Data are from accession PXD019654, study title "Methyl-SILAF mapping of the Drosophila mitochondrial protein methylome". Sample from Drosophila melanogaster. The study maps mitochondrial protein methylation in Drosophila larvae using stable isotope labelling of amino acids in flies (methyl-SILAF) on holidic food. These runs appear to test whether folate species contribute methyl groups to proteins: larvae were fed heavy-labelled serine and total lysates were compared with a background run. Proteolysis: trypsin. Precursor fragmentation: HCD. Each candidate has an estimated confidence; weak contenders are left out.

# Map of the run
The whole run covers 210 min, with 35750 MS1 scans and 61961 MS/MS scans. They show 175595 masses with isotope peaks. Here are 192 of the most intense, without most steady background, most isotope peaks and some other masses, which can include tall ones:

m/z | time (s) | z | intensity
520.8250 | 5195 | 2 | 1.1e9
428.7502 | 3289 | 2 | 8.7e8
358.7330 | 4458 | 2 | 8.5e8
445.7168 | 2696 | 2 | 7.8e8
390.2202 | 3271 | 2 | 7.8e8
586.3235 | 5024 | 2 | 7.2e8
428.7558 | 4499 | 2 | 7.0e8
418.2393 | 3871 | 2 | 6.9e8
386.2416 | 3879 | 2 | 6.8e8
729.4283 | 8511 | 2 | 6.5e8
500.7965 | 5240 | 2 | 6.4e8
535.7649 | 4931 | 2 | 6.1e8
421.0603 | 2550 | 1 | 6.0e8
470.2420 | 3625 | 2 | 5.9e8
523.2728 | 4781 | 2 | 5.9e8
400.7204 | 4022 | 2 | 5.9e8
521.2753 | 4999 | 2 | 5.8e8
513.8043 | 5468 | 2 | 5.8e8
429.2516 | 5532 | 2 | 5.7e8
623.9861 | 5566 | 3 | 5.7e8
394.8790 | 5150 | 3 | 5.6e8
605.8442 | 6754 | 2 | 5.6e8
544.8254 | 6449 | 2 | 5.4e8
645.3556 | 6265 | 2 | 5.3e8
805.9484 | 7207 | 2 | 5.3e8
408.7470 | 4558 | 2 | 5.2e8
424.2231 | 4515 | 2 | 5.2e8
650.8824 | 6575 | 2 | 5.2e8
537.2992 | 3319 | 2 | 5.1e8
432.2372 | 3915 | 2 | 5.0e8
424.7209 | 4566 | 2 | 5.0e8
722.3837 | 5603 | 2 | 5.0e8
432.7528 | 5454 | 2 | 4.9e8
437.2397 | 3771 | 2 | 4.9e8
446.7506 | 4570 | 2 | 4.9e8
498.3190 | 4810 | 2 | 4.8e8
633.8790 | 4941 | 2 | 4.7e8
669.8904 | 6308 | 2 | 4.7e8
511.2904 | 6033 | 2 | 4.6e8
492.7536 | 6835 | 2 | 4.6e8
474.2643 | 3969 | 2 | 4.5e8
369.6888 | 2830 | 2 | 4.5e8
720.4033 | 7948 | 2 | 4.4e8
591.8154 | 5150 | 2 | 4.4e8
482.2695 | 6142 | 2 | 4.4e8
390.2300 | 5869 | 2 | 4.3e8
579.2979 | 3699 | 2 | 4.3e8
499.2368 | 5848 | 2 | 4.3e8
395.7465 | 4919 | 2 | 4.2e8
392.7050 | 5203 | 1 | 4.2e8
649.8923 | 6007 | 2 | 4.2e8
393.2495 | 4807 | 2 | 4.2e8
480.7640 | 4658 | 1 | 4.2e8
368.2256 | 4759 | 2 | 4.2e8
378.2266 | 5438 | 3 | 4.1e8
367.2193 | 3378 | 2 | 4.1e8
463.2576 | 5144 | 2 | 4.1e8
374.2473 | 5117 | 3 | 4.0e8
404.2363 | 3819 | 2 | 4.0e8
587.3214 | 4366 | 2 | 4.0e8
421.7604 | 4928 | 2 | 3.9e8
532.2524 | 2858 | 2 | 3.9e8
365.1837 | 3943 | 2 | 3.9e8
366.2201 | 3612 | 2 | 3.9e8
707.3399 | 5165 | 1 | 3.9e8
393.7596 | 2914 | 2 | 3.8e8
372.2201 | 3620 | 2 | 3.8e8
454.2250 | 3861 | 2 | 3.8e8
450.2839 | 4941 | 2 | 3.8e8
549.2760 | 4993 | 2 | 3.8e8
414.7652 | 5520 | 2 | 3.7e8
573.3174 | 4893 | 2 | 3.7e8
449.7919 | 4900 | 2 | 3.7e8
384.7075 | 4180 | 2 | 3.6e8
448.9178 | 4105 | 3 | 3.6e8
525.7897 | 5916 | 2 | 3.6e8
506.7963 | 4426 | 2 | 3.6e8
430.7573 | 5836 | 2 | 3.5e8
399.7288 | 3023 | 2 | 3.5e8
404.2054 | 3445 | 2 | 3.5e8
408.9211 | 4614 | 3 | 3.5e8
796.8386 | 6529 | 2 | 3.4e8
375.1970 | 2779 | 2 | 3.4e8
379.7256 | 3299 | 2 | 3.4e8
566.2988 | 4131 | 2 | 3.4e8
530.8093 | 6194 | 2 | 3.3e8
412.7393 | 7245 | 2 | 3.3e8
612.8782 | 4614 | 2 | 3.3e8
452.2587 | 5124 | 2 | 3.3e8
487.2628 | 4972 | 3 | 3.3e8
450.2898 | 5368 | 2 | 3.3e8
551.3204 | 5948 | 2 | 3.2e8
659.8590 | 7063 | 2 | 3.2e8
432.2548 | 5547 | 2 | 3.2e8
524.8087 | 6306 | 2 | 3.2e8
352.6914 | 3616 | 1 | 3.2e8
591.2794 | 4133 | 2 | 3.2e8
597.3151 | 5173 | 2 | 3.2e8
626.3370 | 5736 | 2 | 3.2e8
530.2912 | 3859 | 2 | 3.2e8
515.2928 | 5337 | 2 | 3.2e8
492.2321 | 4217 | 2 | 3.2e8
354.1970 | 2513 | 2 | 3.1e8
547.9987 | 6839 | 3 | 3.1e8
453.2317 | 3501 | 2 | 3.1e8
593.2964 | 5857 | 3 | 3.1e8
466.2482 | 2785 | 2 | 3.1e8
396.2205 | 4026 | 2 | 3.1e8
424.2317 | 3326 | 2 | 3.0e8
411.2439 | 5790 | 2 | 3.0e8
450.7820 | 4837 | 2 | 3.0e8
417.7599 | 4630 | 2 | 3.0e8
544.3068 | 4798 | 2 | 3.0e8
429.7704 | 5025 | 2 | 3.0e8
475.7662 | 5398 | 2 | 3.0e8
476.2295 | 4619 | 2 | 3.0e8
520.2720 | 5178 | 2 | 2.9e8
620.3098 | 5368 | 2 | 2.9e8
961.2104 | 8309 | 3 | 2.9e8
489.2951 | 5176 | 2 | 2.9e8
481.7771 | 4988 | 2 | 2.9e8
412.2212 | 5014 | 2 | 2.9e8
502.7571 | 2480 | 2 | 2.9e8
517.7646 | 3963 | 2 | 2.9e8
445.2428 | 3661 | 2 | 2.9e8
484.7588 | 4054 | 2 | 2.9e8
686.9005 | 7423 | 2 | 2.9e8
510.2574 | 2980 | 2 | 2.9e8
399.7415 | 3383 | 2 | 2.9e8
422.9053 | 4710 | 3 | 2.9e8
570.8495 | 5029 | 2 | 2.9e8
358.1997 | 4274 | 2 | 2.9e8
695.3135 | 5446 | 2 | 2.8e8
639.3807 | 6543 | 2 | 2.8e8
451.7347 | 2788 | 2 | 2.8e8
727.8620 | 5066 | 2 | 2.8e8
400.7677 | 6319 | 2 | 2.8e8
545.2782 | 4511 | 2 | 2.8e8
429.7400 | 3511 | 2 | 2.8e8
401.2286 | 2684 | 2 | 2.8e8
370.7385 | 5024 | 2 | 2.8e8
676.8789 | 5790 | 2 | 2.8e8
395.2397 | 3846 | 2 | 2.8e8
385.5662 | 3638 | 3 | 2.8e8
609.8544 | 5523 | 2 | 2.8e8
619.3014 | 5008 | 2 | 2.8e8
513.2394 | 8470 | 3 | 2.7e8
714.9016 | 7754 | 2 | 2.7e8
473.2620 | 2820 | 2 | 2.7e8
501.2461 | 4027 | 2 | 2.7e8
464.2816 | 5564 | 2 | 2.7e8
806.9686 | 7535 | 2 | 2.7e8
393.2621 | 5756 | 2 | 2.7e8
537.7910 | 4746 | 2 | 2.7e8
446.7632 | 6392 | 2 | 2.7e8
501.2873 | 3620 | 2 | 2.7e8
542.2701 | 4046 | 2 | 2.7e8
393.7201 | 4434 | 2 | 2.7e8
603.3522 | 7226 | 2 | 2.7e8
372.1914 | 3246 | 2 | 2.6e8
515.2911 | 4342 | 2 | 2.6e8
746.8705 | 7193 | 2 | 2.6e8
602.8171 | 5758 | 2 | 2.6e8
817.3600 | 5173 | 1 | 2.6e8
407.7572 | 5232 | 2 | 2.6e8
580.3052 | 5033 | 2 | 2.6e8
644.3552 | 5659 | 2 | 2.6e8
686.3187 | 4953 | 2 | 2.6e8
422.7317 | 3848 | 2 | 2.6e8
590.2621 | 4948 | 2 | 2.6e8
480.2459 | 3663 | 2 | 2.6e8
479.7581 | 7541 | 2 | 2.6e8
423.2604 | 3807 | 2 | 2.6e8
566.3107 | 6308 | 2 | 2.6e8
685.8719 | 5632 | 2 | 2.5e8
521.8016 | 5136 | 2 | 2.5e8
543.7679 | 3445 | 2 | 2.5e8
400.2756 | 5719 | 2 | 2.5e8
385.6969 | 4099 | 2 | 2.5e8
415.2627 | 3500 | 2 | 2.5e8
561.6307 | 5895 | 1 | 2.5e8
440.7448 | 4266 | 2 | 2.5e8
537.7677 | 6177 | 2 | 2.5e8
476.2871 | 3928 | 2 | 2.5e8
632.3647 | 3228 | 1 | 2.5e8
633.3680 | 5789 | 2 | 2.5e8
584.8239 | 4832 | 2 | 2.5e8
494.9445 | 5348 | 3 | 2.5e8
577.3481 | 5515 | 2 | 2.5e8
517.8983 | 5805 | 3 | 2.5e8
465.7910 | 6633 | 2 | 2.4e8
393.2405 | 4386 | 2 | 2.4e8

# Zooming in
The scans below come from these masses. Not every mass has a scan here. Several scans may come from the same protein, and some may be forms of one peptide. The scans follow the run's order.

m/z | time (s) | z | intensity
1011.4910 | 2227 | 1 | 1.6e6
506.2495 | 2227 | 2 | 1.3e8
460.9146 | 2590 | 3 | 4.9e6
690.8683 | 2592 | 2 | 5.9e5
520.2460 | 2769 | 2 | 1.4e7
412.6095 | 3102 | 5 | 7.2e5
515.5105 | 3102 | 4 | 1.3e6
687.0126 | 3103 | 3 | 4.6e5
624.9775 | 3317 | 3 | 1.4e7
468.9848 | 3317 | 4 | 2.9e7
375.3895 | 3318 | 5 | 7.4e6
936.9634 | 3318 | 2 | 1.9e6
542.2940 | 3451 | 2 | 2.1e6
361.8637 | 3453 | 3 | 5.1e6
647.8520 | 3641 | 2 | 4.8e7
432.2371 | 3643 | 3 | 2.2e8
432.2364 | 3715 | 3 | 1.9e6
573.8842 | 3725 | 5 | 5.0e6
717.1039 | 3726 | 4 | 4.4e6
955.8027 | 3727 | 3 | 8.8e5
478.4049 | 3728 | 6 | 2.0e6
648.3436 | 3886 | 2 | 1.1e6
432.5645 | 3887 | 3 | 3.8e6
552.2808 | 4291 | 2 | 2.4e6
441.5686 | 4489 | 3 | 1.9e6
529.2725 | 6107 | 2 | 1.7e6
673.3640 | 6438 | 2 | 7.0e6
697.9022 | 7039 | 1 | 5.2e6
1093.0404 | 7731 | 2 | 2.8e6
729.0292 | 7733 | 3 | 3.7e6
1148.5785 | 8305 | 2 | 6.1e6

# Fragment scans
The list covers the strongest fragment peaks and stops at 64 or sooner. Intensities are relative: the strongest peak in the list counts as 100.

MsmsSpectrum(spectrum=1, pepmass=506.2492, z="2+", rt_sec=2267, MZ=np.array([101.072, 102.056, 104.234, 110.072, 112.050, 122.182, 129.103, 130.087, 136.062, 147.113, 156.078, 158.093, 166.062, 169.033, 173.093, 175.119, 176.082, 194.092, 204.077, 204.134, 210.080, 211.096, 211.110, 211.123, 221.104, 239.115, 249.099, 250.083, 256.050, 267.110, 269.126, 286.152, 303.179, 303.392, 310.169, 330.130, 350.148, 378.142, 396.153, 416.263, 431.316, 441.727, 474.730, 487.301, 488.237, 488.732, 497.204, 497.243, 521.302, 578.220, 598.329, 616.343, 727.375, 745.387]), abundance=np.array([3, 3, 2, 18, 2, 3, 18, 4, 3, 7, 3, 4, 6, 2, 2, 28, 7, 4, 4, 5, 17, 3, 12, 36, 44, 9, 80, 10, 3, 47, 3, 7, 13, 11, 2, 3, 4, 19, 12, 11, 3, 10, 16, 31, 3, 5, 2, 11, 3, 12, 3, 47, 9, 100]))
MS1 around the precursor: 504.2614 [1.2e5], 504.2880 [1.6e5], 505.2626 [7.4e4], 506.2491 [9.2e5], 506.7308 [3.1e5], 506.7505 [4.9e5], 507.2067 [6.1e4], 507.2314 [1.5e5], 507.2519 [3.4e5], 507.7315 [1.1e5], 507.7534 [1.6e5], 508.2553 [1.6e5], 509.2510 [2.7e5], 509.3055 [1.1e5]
Peak identities: y1 (175.119), y2 (303.179), y3 (416.263), y4 (487.301), y5 (616.343), y6 (745.387), y7^2 (441.727), b2 (267.110), b3 (396.153), y1-17 (158.093), y2-17 (286.152), y5-18 (598.329), y6-18 (727.375), b2-18 (249.099), b3-18 (378.142), b5-18 (578.220), a1 (102.056), a2 (239.115), parent-18^2 (497.243), int(EEA) (330.130), Q immonium (101.072), H immonium (110.072)
Peptide call: EHEEAIQR
Reliability: firm, 99%
From: ATP synthase F1 subunit epsilon (BcDNA:RE33866, Q0E8X8)

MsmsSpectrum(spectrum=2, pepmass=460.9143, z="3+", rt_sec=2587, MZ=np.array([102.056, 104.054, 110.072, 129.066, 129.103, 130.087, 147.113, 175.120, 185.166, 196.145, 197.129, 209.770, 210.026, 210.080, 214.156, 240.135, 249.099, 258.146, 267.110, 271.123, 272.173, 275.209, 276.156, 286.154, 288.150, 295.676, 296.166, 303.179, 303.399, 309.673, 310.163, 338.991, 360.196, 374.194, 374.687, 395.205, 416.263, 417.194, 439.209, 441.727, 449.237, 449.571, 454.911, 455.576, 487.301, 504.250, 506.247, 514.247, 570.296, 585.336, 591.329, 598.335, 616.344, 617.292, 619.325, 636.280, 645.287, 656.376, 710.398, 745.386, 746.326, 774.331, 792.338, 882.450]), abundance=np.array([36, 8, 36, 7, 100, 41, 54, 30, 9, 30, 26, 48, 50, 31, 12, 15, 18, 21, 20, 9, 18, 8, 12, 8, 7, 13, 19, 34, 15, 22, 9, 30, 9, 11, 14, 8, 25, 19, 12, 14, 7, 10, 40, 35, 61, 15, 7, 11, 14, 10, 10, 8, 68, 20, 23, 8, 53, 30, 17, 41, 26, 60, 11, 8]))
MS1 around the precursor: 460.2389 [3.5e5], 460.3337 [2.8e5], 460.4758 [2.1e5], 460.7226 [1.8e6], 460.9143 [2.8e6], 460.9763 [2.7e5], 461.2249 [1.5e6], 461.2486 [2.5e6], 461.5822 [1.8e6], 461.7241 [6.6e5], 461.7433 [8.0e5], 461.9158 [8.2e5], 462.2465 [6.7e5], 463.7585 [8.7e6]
Compared with scan 1, this peptide measures about 369.24 Da heavier. The peaks in common include scan 1's y1, y2, y3, y4, y5, y6 and y7^2.
Peak identities: y1 (175.120), y2 (303.179), y3 (416.263), y4 (487.301), y5 (616.344), y6 (745.386), y7 (882.450), y7^2 (441.727), y8^2 (506.247), y9^2 (570.296), y2-17 (286.154), y5-18 (598.335), b5-17 (619.325), b5-18^2 (309.673), b5-17^2 (310.163), b6-18^2 (374.194), b6-17^2 (374.687), b7-17^2 (439.209), a2 (214.156), parent-18^3 (454.911), int(KEH) (395.205), E immonium (102.056), H immonium (110.072)
Peptide call: QIKEHEEAIQR
Reliability: firm, 99%
From: ATP synthase F1 subunit epsilon (BcDNA:RE33866, Q0E8X8)

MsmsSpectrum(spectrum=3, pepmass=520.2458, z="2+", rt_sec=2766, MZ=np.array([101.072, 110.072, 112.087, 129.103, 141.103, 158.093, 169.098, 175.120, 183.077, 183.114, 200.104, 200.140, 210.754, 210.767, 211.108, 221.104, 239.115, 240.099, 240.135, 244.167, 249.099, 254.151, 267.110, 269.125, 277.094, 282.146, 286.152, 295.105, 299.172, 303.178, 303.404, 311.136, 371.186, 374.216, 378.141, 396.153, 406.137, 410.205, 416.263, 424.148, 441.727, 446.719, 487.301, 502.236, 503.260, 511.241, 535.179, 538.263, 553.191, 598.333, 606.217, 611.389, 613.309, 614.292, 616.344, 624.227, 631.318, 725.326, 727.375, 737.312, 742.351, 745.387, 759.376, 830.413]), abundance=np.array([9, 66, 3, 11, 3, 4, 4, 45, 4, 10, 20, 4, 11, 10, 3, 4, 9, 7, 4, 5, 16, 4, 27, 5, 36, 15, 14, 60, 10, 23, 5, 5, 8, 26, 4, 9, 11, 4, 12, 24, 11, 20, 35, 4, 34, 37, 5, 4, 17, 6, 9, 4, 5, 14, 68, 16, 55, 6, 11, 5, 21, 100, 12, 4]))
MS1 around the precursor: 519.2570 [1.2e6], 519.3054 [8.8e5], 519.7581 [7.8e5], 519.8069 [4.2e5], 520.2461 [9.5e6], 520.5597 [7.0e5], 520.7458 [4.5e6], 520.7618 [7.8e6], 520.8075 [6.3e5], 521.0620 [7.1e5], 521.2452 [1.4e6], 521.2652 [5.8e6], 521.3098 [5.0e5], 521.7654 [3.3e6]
Against scan 1, the neutral mass is about 27.99 Da heavier. The peaks in common include that scan's y1, y2, y3, y4, y5, y6 and y7^2. Moved by the same mass: that scan's b2 to 295.105, b3 to 424.148.
Peak identities: y1 (175.120), y2 (303.178), y3 (416.263), y4 (487.301), y5 (616.344), y6 (745.387), y7^2 (441.727), b2 (295.105), b3 (424.148), b4 (553.191), b5 (624.227), b6 (737.312), y1-17 (158.093), y2-17 (286.152), y5-18 (598.333), y6-18 (727.375), b3-18 (406.137), b4-18 (535.179), b5-18 (606.217), a2 (267.110), a3 (396.153), parent-18^2 (511.241), Q immonium (101.072), H immonium (110.072), R-17 immonium (112.087)
Peptide call: [Formyl]-EHEEAIQR
Reliability: good, 85%
From: ATP synthase F1 subunit epsilon (BcDNA:RE33866, Q0E8X8)

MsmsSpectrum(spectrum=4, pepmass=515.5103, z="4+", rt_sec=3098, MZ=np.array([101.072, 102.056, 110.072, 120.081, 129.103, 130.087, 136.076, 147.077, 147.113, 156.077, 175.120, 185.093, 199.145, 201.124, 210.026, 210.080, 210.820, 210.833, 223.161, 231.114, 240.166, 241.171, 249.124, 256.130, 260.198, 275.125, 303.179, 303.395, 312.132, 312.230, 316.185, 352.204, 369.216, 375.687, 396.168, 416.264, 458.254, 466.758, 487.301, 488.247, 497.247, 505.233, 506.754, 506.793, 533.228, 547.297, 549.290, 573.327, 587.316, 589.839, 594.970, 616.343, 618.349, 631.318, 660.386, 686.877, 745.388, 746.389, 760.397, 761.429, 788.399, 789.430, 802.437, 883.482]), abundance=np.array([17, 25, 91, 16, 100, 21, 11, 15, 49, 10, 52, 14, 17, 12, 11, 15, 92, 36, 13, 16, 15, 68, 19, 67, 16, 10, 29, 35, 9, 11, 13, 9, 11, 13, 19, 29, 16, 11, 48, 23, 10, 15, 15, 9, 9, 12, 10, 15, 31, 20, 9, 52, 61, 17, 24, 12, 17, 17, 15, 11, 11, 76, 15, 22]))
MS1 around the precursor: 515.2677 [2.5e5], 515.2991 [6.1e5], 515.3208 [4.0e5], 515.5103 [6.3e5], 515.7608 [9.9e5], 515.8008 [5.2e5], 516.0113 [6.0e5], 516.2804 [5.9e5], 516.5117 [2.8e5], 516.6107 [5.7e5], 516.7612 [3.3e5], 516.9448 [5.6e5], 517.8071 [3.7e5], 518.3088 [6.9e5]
Compared with scan 2, the neutral mass is about 678.29 Da heavier. The peaks in common include scan 2's y1, y2, y3, y4, y5 and y6.
Peak identities: y1 (175.120), y2 (303.179), y3 (416.264), y4 (487.301), y5 (616.343), y6 (745.388), y13^3 (549.290), y14^3 (594.970), y8-18^2 (497.247), y12-17^2 (746.389), b3-18 (396.168), b4-18 (533.228), a1 (102.056), a2 (249.124), Q immonium (101.072), H immonium (110.072), F immonium (120.081)
Peptide call: EFHHQQIKEHEEAIQR
Reliability: firm, 99%
From: ATP synthase F1 subunit epsilon (BcDNA:RE33866, Q0E8X8)

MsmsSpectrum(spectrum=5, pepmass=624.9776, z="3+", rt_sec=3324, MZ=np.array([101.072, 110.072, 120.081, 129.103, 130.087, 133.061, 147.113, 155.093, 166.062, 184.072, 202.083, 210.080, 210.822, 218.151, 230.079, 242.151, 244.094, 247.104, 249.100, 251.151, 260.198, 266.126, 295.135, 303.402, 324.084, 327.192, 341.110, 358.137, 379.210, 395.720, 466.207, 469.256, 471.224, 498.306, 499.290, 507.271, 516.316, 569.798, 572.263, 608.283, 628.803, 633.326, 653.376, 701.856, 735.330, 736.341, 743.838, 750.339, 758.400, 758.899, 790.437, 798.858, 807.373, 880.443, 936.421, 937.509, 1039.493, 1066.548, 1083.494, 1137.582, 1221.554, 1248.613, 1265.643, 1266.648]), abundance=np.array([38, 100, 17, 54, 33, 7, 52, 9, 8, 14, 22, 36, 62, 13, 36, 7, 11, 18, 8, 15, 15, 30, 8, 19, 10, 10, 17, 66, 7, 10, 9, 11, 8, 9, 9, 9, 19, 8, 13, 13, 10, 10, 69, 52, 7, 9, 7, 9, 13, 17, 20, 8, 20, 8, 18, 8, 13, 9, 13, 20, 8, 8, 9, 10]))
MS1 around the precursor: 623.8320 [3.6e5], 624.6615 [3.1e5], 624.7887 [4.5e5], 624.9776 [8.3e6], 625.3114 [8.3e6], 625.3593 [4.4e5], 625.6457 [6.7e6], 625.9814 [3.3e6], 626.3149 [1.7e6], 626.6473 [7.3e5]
Peak identities: y1 (147.113), y2 (260.198), y4 (516.316), y5 (653.376), y5^2 (327.192), y6 (790.437), y6^2 (395.720), y7 (937.509), y7^2 (469.256), y8 (1066.548), y9 (1137.582), y10 (1265.643), y10^2 (633.326), y11^2 (701.856), y12^2 (758.400), b2 (230.079), b3 (358.137), b4 (471.224), b5 (608.283), b6 (736.341), b7 (807.373), b8 (936.421), b9 (1083.494), y1-18 (129.103), y1-17 (130.087), y4-18 (498.306), y4-17 (499.290), y10-17 (1248.613), b3-17 (341.110), b13-17^2 (798.858), a2 (202.083), int(QI) (242.151), int(DQ) (244.094), int(IH) (251.151), int(HQ) (266.126), int(QIH) (379.210), int(HQAE) (466.207), int(QIHQ) (507.271), Q immonium (101.072), H immonium (110.072), F immonium (120.081), y12^2 isotope (758.899), y10 isotope (1266.648)
Peptide call: NDQIHQAEFHHQQIK
Reliability: firm, 99%
From: ATP synthase F1 subunit epsilon (BcDNA:RE33866, Q0E8X8)

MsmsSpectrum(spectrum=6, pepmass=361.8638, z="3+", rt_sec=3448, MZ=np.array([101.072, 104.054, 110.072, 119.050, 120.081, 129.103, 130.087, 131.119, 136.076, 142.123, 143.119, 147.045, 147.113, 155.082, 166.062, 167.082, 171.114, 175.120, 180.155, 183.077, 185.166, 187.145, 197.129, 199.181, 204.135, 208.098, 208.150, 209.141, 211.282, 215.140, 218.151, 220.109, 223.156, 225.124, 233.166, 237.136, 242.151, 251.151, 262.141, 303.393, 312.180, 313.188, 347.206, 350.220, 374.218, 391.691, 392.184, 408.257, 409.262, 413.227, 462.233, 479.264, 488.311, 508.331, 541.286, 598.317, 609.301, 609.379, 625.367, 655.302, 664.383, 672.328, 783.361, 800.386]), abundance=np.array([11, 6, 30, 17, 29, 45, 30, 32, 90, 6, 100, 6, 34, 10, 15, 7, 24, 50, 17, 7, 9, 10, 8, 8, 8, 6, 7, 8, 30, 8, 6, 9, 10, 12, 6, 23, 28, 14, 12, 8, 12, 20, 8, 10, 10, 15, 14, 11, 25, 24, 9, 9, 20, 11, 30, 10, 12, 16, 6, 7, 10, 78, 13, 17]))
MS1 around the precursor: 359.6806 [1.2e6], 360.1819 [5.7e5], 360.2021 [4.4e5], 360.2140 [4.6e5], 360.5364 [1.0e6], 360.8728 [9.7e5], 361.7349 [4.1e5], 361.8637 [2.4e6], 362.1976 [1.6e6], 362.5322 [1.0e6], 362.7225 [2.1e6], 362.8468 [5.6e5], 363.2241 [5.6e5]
Peak identities: y1 (175.120), y2 (312.180), y3 (413.227), y4 (541.286), y5 (672.328), y6 (800.386), b2 (171.114), y4-18^2 (262.141), y5-17 (655.302), y6-17 (783.361), y6-18^2 (391.691), y6-17^2 (392.184), a2 (143.119), Q immonium (101.072), M immonium (104.054), H immonium (110.072)
Peptide call: AVLQMQTHR
Reliability: firm, 99%
From: RH47216p (CG10220, A1Z9W2)

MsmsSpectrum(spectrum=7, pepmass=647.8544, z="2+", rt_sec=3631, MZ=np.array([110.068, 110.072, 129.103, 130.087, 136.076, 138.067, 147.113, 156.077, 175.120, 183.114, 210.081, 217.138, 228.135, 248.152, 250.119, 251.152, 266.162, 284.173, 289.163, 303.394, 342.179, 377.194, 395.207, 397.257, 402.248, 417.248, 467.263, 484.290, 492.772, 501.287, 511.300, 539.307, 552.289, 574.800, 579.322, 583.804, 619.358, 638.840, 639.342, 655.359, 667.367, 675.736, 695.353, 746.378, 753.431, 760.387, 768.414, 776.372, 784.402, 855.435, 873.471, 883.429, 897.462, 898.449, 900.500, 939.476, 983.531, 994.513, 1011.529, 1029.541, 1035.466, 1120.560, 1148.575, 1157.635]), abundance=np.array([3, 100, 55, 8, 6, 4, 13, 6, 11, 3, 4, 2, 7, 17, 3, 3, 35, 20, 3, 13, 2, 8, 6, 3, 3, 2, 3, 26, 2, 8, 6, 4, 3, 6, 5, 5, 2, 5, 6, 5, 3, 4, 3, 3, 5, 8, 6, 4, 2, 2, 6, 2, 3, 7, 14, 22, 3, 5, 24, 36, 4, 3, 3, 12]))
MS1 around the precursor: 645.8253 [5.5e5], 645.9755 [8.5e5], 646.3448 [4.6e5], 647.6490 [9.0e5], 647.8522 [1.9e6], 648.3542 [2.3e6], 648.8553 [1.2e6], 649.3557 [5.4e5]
Peak identities: y1 (147.113), y2 (284.173), y3 (397.257), y4 (511.300), y6 (753.431), y7 (900.500), y8 (1029.541), y9 (1157.635), y9^2 (579.322), b2 (266.162), b3 (395.207), b5 (655.359), b6 (784.402), b7 (898.449), b8 (1011.529), b9^2 (574.800), y1-18 (129.103), y1-17 (130.087), b2-18 (248.152), b3-18 (377.194), a8 (983.531), parent-18^2 (638.840), parent-17^2 (639.342), int(NL) (228.135), int(LH) (251.152), H immonium (110.072)
Peptide call: HKEFLENLHK
Reliability: firm, 99%
From: ATP synthase F1 subunit epsilon (BcDNA:RE33866, Q0E8X8)

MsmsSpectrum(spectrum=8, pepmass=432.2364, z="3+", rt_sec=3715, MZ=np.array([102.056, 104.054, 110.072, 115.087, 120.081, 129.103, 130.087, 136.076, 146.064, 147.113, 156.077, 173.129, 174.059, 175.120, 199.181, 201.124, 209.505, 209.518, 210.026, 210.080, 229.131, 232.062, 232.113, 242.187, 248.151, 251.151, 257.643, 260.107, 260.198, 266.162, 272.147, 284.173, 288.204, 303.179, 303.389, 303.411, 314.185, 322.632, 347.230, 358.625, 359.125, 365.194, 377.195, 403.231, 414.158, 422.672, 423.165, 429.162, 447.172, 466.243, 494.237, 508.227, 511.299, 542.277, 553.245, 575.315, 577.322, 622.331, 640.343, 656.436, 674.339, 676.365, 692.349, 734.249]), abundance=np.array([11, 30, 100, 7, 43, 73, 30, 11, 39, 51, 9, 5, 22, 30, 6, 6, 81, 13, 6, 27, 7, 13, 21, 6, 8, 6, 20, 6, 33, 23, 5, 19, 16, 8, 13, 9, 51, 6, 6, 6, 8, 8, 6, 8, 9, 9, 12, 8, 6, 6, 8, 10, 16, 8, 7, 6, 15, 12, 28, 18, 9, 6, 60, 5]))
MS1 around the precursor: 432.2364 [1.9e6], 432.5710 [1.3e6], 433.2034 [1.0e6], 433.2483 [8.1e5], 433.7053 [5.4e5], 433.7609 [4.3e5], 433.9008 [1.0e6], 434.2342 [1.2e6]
Same neutral mass as scan 7, in a different charge state. The peaks in common include that scan's b2, y1, y2 and y4.
Peak identities: y1 (147.113), y2 (284.173), y4 (511.299), y5 (640.343), b2 (266.162), b4 (542.277), y1-18 (129.103), y1-17 (130.087), y5-18 (622.331), b2-18 (248.151), b3-18 (377.195), int(NLH) (365.194), int(ENLH) (494.237), E immonium (102.056), H immonium (110.072), F immonium (120.081)
Peptide call: HKEFLENLHK
Reliability: firm, 99%
From: ATP synthase F1 subunit epsilon (BcDNA:RE33866, Q0E8X8)

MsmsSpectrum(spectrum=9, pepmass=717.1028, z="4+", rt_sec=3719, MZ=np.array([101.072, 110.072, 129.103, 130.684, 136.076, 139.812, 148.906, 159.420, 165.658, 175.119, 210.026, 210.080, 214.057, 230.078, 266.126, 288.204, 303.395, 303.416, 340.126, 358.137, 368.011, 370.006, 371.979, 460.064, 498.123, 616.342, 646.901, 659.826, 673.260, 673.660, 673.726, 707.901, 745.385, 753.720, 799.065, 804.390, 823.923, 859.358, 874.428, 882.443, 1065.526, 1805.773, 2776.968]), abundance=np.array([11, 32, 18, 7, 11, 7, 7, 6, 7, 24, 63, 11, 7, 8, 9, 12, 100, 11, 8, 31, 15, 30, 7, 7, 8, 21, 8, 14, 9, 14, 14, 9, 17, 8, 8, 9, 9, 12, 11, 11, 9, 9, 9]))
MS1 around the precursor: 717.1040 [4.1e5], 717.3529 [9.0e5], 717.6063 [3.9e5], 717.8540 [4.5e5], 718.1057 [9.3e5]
Compared with scan 4, the neutral mass is about 806.37 Da heavier. Recurring here: scan 4's y1, y5 and y6.
Peak identities: y1 (175.119), y5 (616.342), y6 (745.385), y7 (882.443), y17^2 (1065.526), y19^3 (799.065), b2 (230.078), b3 (358.137), b3-18 (340.126), Q immonium (101.072), H immonium (110.072)
Peptide call: NDQIHQAEFHHQQIKEHEEAIQR
Reliability: good, 90%
From: ATP synthase F1 subunit epsilon (BcDNA:RE33866, Q0E8X8)

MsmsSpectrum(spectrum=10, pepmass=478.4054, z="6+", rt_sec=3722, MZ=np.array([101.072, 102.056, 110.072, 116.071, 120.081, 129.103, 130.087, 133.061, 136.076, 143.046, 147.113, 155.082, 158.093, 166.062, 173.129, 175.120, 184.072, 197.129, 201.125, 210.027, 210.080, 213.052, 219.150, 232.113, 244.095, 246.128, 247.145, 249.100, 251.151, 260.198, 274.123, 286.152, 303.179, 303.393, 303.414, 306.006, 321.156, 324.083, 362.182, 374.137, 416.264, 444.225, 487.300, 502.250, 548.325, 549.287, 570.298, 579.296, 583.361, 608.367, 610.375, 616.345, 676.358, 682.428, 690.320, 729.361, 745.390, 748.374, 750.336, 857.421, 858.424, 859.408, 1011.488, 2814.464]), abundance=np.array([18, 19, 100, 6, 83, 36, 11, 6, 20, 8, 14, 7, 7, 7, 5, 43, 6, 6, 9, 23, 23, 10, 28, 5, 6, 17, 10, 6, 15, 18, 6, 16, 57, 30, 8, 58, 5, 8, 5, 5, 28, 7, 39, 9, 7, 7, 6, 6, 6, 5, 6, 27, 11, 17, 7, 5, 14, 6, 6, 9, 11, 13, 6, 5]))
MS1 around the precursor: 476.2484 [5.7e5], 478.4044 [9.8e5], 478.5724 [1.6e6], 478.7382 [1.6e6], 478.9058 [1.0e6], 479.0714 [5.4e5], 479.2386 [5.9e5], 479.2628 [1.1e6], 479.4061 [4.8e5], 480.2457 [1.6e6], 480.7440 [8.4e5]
Same neutral mass as scan 9, at another charge and at about the same time. The peaks in common include scan 9's y1, y5 and y6.
Peak identities: y1 (175.120), y2 (303.179), y3 (416.264), y4 (487.300), y5 (616.345), y6 (745.390), y8 (1011.488), y9^2 (570.298), y13^3 (549.287), y1-17 (158.093), y2-17 (286.152), b2-17 (213.052), int(DQ) (244.095), int(IH) (251.151), Q immonium (101.072), E immonium (102.056), H immonium (110.072), F immonium (120.081)
Peptide call: NDQIHQAEFHHQQIKEHEEAIQR
Reliability: good, 90%
From: ATP synthase F1 subunit epsilon (BcDNA:RE33866, Q0E8X8)

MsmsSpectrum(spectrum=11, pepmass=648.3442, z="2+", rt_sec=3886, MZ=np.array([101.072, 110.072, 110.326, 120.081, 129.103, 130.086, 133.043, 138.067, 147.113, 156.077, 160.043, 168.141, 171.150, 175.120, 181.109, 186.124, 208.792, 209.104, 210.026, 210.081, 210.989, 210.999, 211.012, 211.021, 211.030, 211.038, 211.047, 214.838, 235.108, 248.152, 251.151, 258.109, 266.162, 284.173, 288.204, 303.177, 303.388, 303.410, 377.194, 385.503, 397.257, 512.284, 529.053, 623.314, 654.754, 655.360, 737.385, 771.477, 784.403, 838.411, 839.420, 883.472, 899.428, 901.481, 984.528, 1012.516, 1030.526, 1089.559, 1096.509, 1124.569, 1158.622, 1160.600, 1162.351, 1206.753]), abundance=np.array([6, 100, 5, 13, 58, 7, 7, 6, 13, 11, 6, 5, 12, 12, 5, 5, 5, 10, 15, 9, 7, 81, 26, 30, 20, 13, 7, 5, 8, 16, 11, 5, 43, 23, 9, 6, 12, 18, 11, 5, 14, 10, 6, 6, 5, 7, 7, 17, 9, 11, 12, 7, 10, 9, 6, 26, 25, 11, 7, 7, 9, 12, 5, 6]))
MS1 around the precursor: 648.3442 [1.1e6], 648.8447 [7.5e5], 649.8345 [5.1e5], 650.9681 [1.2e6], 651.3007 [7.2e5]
Against scan 7, the neutral mass is about 0.98 Da heavier. Shared peaks include that scan's b2, b5, b6, y1, y2 and y3. Shifted by that mass: that scan's b7 to 899.428, b8 to 1012.516, y4 to 512.284, y7 to 901.481, y8 to 1030.526.
Peak identities: y1 (147.113), y2 (284.173), y3 (397.257), y4 (512.284), y7 (901.481), y8 (1030.526), y9 (1158.622), b2 (266.162), b5 (655.360), b6 (784.403), b7 (899.428), b8 (1012.516), y1-18 (129.103), y1-17 (130.086), y5-18 (623.314), y6-17 (737.385), y7-18 (883.472), b2-18 (248.152), b3-18 (377.194), H immonium (110.072), F immonium (120.081)
Peptide call: HKEFLEN[Deamidated]LHK
Reliability: firm, 99%
From: ATP synthase F1 subunit epsilon (BcDNA:RE33866, Q0E8X8)

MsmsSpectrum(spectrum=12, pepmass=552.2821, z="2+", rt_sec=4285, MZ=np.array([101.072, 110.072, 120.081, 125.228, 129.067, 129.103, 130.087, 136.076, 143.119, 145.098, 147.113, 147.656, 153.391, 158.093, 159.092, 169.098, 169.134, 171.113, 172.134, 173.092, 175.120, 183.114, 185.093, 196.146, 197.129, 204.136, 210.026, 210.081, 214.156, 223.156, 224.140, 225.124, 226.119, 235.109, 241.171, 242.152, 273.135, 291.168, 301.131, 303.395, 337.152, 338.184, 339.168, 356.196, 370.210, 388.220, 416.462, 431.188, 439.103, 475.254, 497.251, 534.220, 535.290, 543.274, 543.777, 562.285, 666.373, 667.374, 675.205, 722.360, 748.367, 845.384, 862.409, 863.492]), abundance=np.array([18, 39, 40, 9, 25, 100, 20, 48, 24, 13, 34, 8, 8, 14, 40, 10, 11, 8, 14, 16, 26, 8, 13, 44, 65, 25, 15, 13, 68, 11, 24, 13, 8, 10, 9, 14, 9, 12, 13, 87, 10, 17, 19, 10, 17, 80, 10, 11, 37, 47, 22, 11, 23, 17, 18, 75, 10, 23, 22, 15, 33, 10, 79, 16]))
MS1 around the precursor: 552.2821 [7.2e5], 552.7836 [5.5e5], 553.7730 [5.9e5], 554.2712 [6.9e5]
Peak identities: y1 (147.113), y2 (204.136), y3 (291.168), y4 (388.220), y5 (475.254), y6 (562.285), y7 (748.367), y8 (862.409), b2 (242.152), b3 (356.196), y1-18 (129.103), y1-17 (130.087), y4-18 (370.210), y6-17^2 (273.135), y8-17 (845.384), b2-18 (224.140), b2-17 (225.124), b3-18 (338.184), b3-17 (339.168), a1 (101.072), a2 (214.156), parent-18^2 (543.274), int(SP) (185.093), int(NW) (301.131), W immonium (159.092), parent-18^2 isotope (543.777)
Peptide call: QINWSSPSGK
Reliability: firm, 99%
From: RH47216p (CG10220, A1Z9W2)

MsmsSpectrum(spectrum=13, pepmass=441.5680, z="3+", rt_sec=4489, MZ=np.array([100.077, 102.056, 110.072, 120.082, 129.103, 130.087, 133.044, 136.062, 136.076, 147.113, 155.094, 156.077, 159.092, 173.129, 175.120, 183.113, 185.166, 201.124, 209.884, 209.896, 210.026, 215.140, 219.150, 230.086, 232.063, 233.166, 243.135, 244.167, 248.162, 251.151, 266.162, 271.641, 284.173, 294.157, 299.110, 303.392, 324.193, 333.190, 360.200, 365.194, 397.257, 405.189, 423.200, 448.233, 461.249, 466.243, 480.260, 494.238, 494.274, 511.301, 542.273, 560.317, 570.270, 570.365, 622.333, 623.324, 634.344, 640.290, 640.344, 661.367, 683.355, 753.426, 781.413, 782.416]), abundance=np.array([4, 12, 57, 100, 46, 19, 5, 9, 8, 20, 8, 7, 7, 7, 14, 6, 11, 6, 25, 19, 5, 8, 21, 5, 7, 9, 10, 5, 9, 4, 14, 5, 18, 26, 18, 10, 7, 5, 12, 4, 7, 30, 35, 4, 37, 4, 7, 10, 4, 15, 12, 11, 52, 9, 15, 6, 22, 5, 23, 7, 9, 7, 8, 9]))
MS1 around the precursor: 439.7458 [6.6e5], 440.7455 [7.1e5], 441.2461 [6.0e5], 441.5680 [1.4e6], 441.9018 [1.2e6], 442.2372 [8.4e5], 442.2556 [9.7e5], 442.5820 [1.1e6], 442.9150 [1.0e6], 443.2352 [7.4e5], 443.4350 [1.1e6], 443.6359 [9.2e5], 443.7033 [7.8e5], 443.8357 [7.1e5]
Against scan 7, this peptide measures about 27.99 Da heavier. Recurring here: that scan's y1, y2, y3, y4 and y6. Shifted by that mass: scan 7's b2 to 294.157, b3 to 423.200, b5 to 683.355.
Peak identities: y1 (147.113), y2 (284.173), y3 (397.257), y4 (511.301), y5 (640.344), y6 (753.426), b2 (294.157), b3 (423.200), b4 (570.270), b5 (683.355), y1-18 (129.103), y1-17 (130.087), y4-17 (494.274), y5-18 (622.333), b3-18 (405.189), a2 (266.162), a4 (542.273), int(LE-28) (215.140), int(LE) (243.135), int(LH) (251.151), int(NLH) (365.194), int(ENLH) (494.238), E immonium (102.056), H immonium (110.072), F immonium (120.082)
Peptide call: [Formyl]-HKEFLENLHK
Reliability: fair, 80%
Other candidates: HK[Formyl]EFLENLHK [speculative, 5%]
The peaks do not settle the modification site.
From: ATP synthase F1 subunit epsilon (BcDNA:RE33866, Q0E8X8)

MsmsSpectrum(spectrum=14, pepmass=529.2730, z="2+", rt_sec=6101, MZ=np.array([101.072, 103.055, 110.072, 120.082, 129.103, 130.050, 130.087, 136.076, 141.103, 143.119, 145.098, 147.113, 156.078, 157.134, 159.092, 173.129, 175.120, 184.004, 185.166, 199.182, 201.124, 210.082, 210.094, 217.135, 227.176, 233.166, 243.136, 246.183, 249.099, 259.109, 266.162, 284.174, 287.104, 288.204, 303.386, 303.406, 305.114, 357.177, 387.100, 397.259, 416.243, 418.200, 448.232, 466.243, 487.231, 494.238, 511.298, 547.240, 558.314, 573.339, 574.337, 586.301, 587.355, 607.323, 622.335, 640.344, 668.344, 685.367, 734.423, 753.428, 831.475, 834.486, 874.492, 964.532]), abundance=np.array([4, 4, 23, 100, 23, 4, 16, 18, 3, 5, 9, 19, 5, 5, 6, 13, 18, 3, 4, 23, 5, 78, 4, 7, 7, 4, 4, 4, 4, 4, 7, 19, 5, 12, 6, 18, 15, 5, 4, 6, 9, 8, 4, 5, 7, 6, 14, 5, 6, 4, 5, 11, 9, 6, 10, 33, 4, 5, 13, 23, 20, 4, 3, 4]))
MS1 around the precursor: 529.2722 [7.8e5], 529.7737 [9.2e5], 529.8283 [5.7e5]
Relative to scan 8, this peptide measures about 237.16 Da lighter. Shared peaks include that scan's y1, y2, y4 and y5. Moved by the same mass: scan 8's b4 to 305.114 (b2 here).
Peak identities: y1 (147.113), y2 (284.174), y3 (397.259), y4 (511.298), y5 (640.344), y6 (753.428), b2 (305.114), b3 (418.200), b4 (547.240), y1-18 (129.103), y1-17 (130.087), y2-18 (266.162), y5-18 (622.335), b2-18 (287.104), a1 (130.050), int(LE) (243.136), int(LEN) (357.177), int(ENLH) (494.238), H immonium (110.072), F immonium (120.082)
Peptide call: [Formyl]-EFLENLHK
Reliability: good, 85%
From: ATP synthase F1 subunit epsilon (BcDNA:RE33866, Q0E8X8)

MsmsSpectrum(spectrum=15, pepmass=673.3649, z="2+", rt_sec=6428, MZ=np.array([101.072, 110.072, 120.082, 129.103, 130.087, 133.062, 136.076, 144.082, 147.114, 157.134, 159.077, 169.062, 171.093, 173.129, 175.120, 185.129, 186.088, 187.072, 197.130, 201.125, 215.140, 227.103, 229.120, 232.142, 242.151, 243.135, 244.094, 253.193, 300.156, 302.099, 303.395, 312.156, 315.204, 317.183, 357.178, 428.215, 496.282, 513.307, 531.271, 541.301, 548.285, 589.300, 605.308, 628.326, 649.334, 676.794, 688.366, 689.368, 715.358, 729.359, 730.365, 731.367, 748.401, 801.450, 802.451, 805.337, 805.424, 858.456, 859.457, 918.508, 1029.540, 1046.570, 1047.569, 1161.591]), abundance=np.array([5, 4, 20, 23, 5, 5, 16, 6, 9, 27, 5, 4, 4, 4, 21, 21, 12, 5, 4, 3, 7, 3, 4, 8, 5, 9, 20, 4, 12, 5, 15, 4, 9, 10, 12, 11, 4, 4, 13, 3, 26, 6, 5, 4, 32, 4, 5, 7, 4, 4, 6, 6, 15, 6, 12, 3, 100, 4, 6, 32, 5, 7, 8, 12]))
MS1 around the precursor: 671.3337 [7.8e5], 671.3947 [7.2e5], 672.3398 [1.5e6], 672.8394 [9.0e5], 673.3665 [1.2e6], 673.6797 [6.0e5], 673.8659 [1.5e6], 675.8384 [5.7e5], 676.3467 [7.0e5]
Peak identities: y1 (175.120), y4 (548.285), y5 (649.334), y6 (748.401), y7 (805.424), y8 (918.508), y9 (1046.570), y10 (1161.591), b2 (185.129), b3 (300.156), b4 (428.215), b5 (541.301), y9-17 (1029.540), a2 (157.134), a5 (513.307), int(VT-28) (173.129), int(VT) (201.125), int(LD) (229.120), int(QL) (242.151), int(DQ) (244.094), int(LDQ) (357.178), Q immonium (101.072), F immonium (120.082), y9 isotope (1047.569)
Peptide call: ALDQLGVTPFER
Reliability: firm, 99%
From: RH47216p (CG10220, A1Z9W2)

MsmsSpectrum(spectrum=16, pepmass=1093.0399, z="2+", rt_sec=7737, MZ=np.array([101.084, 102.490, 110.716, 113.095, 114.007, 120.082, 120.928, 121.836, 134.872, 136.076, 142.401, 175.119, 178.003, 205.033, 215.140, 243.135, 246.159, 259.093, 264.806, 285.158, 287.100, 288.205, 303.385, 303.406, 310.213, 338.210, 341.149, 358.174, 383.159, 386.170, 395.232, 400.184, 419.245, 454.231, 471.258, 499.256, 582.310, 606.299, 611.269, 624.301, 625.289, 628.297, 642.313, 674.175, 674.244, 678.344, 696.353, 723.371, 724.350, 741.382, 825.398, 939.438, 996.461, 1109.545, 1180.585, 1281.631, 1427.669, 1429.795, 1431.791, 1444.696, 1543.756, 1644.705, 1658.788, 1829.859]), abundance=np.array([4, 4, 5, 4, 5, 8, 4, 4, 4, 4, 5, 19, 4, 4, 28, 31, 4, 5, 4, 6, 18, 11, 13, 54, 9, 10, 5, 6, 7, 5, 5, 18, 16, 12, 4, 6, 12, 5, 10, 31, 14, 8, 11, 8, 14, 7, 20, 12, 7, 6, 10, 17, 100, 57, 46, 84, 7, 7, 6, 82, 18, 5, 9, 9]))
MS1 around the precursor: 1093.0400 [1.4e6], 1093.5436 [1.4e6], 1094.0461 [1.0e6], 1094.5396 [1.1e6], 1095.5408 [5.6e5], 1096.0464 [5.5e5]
Peak identities: y1 (175.119), y2 (288.205), y3 (419.245), y4 (582.310), y5 (696.353), y6 (825.398), y7 (939.438), y8 (996.461), y9 (1109.545), y10 (1180.585), y11 (1281.631), y12 (1444.696), y13 (1543.756), y14 (1658.788), y16 (1829.859), b2 (243.135), b6 (642.313), b7 (741.382), y12-17 (1427.669), b3-18 (338.210), b4-18 (395.232), b6-18 (624.301), b6-17 (625.289), b7-18 (723.371), b7-17 (724.350), a2 (215.140), int(IGN) (285.158), int(GND) (287.100), int(GNDV) (386.170), int(IGND) (400.184), Y immonium (136.076)
Peptide call: ELIGNDVYTALGNENYMIR
Reliability: firm, 99%
From: RH47216p (CG10220, A1Z9W2)

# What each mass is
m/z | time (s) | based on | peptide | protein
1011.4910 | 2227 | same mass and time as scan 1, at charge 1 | EHEEAIQR | ATP synthase F1 subunit epsilon (Q0E8X8)
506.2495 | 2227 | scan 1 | EHEEAIQR | ATP synthase F1 subunit epsilon (Q0E8X8)
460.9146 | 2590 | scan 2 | QIKEHEEAIQR | ATP synthase F1 subunit epsilon (Q0E8X8)
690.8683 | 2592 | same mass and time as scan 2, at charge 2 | QIKEHEEAIQR | ATP synthase F1 subunit epsilon (Q0E8X8)
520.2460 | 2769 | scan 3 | [Formyl]-EHEEAIQR | ATP synthase F1 subunit epsilon (Q0E8X8)
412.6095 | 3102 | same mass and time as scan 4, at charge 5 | EFHHQQIKEHEEAIQR | ATP synthase F1 subunit epsilon (Q0E8X8)
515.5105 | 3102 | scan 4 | EFHHQQIKEHEEAIQR | ATP synthase F1 subunit epsilon (Q0E8X8)
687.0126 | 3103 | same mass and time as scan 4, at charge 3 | EFHHQQIKEHEEAIQR | ATP synthase F1 subunit epsilon (Q0E8X8)
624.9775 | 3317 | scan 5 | NDQIHQAEFHHQQIK | ATP synthase F1 subunit epsilon (Q0E8X8)
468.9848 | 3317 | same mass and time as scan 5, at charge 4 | NDQIHQAEFHHQQIK | ATP synthase F1 subunit epsilon (Q0E8X8)
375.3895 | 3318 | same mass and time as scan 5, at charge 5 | NDQIHQAEFHHQQIK | ATP synthase F1 subunit epsilon (Q0E8X8)
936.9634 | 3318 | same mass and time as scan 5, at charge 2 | NDQIHQAEFHHQQIK | ATP synthase F1 subunit epsilon (Q0E8X8)
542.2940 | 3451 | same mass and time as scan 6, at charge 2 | AVLQMQTHR | RH47216p (A1Z9W2)
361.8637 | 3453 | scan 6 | AVLQMQTHR | RH47216p (A1Z9W2)
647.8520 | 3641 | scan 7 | HKEFLENLHK | ATP synthase F1 subunit epsilon (Q0E8X8)
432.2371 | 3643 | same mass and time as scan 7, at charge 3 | HKEFLENLHK | ATP synthase F1 subunit epsilon (Q0E8X8)
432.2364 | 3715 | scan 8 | HKEFLENLHK | ATP synthase F1 subunit epsilon (Q0E8X8)
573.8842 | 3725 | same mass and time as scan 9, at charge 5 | NDQIHQAEFHHQQIKEHEEAIQR | ATP synthase F1 subunit epsilon (Q0E8X8)
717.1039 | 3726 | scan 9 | NDQIHQAEFHHQQIKEHEEAIQR | ATP synthase F1 subunit epsilon (Q0E8X8)
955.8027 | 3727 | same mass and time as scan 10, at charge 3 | NDQIHQAEFHHQQIKEHEEAIQR | ATP synthase F1 subunit epsilon (Q0E8X8)
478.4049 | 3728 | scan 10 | NDQIHQAEFHHQQIKEHEEAIQR | ATP synthase F1 subunit epsilon (Q0E8X8)
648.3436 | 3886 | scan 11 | HKEFLEN[Deamidated]LHK | ATP synthase F1 subunit epsilon (Q0E8X8)
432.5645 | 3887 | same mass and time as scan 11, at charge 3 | HKEFLEN[Deamidated]LHK | ATP synthase F1 subunit epsilon (Q0E8X8)
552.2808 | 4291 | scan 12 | QINWSSPSGK | RH47216p (A1Z9W2)
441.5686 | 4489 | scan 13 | [Formyl]-HKEFLENLHK (site uncertain) | ATP synthase F1 subunit epsilon (Q0E8X8)
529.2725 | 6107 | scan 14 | [Formyl]-EFLENLHK | ATP synthase F1 subunit epsilon (Q0E8X8)
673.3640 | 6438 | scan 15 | ALDQLGVTPFER | RH47216p (A1Z9W2)
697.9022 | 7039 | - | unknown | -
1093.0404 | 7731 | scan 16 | ELIGNDVYTALGNENYMIR | RH47216p (A1Z9W2)
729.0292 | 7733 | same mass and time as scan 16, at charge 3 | ELIGNDVYTALGNENYMIR | RH47216p (A1Z9W2)
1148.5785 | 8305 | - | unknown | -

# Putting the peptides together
- Scans 1, 2, 3, 4, 5, 7, 8, 9, 10, 11, 13 and 14: 7 peptides of ATP synthase F1 subunit epsilon (BcDNA:RE33866, Q0E8X8). These scans cover residues 75-107 of its 107 residues.
- Scans 6, 12, 15 and 16: 4 peptides of RH47216p (CG10220, A1Z9W2). These scans cover residues 76-87, 139-148, 168-176 and 273-291 of its 320 residues.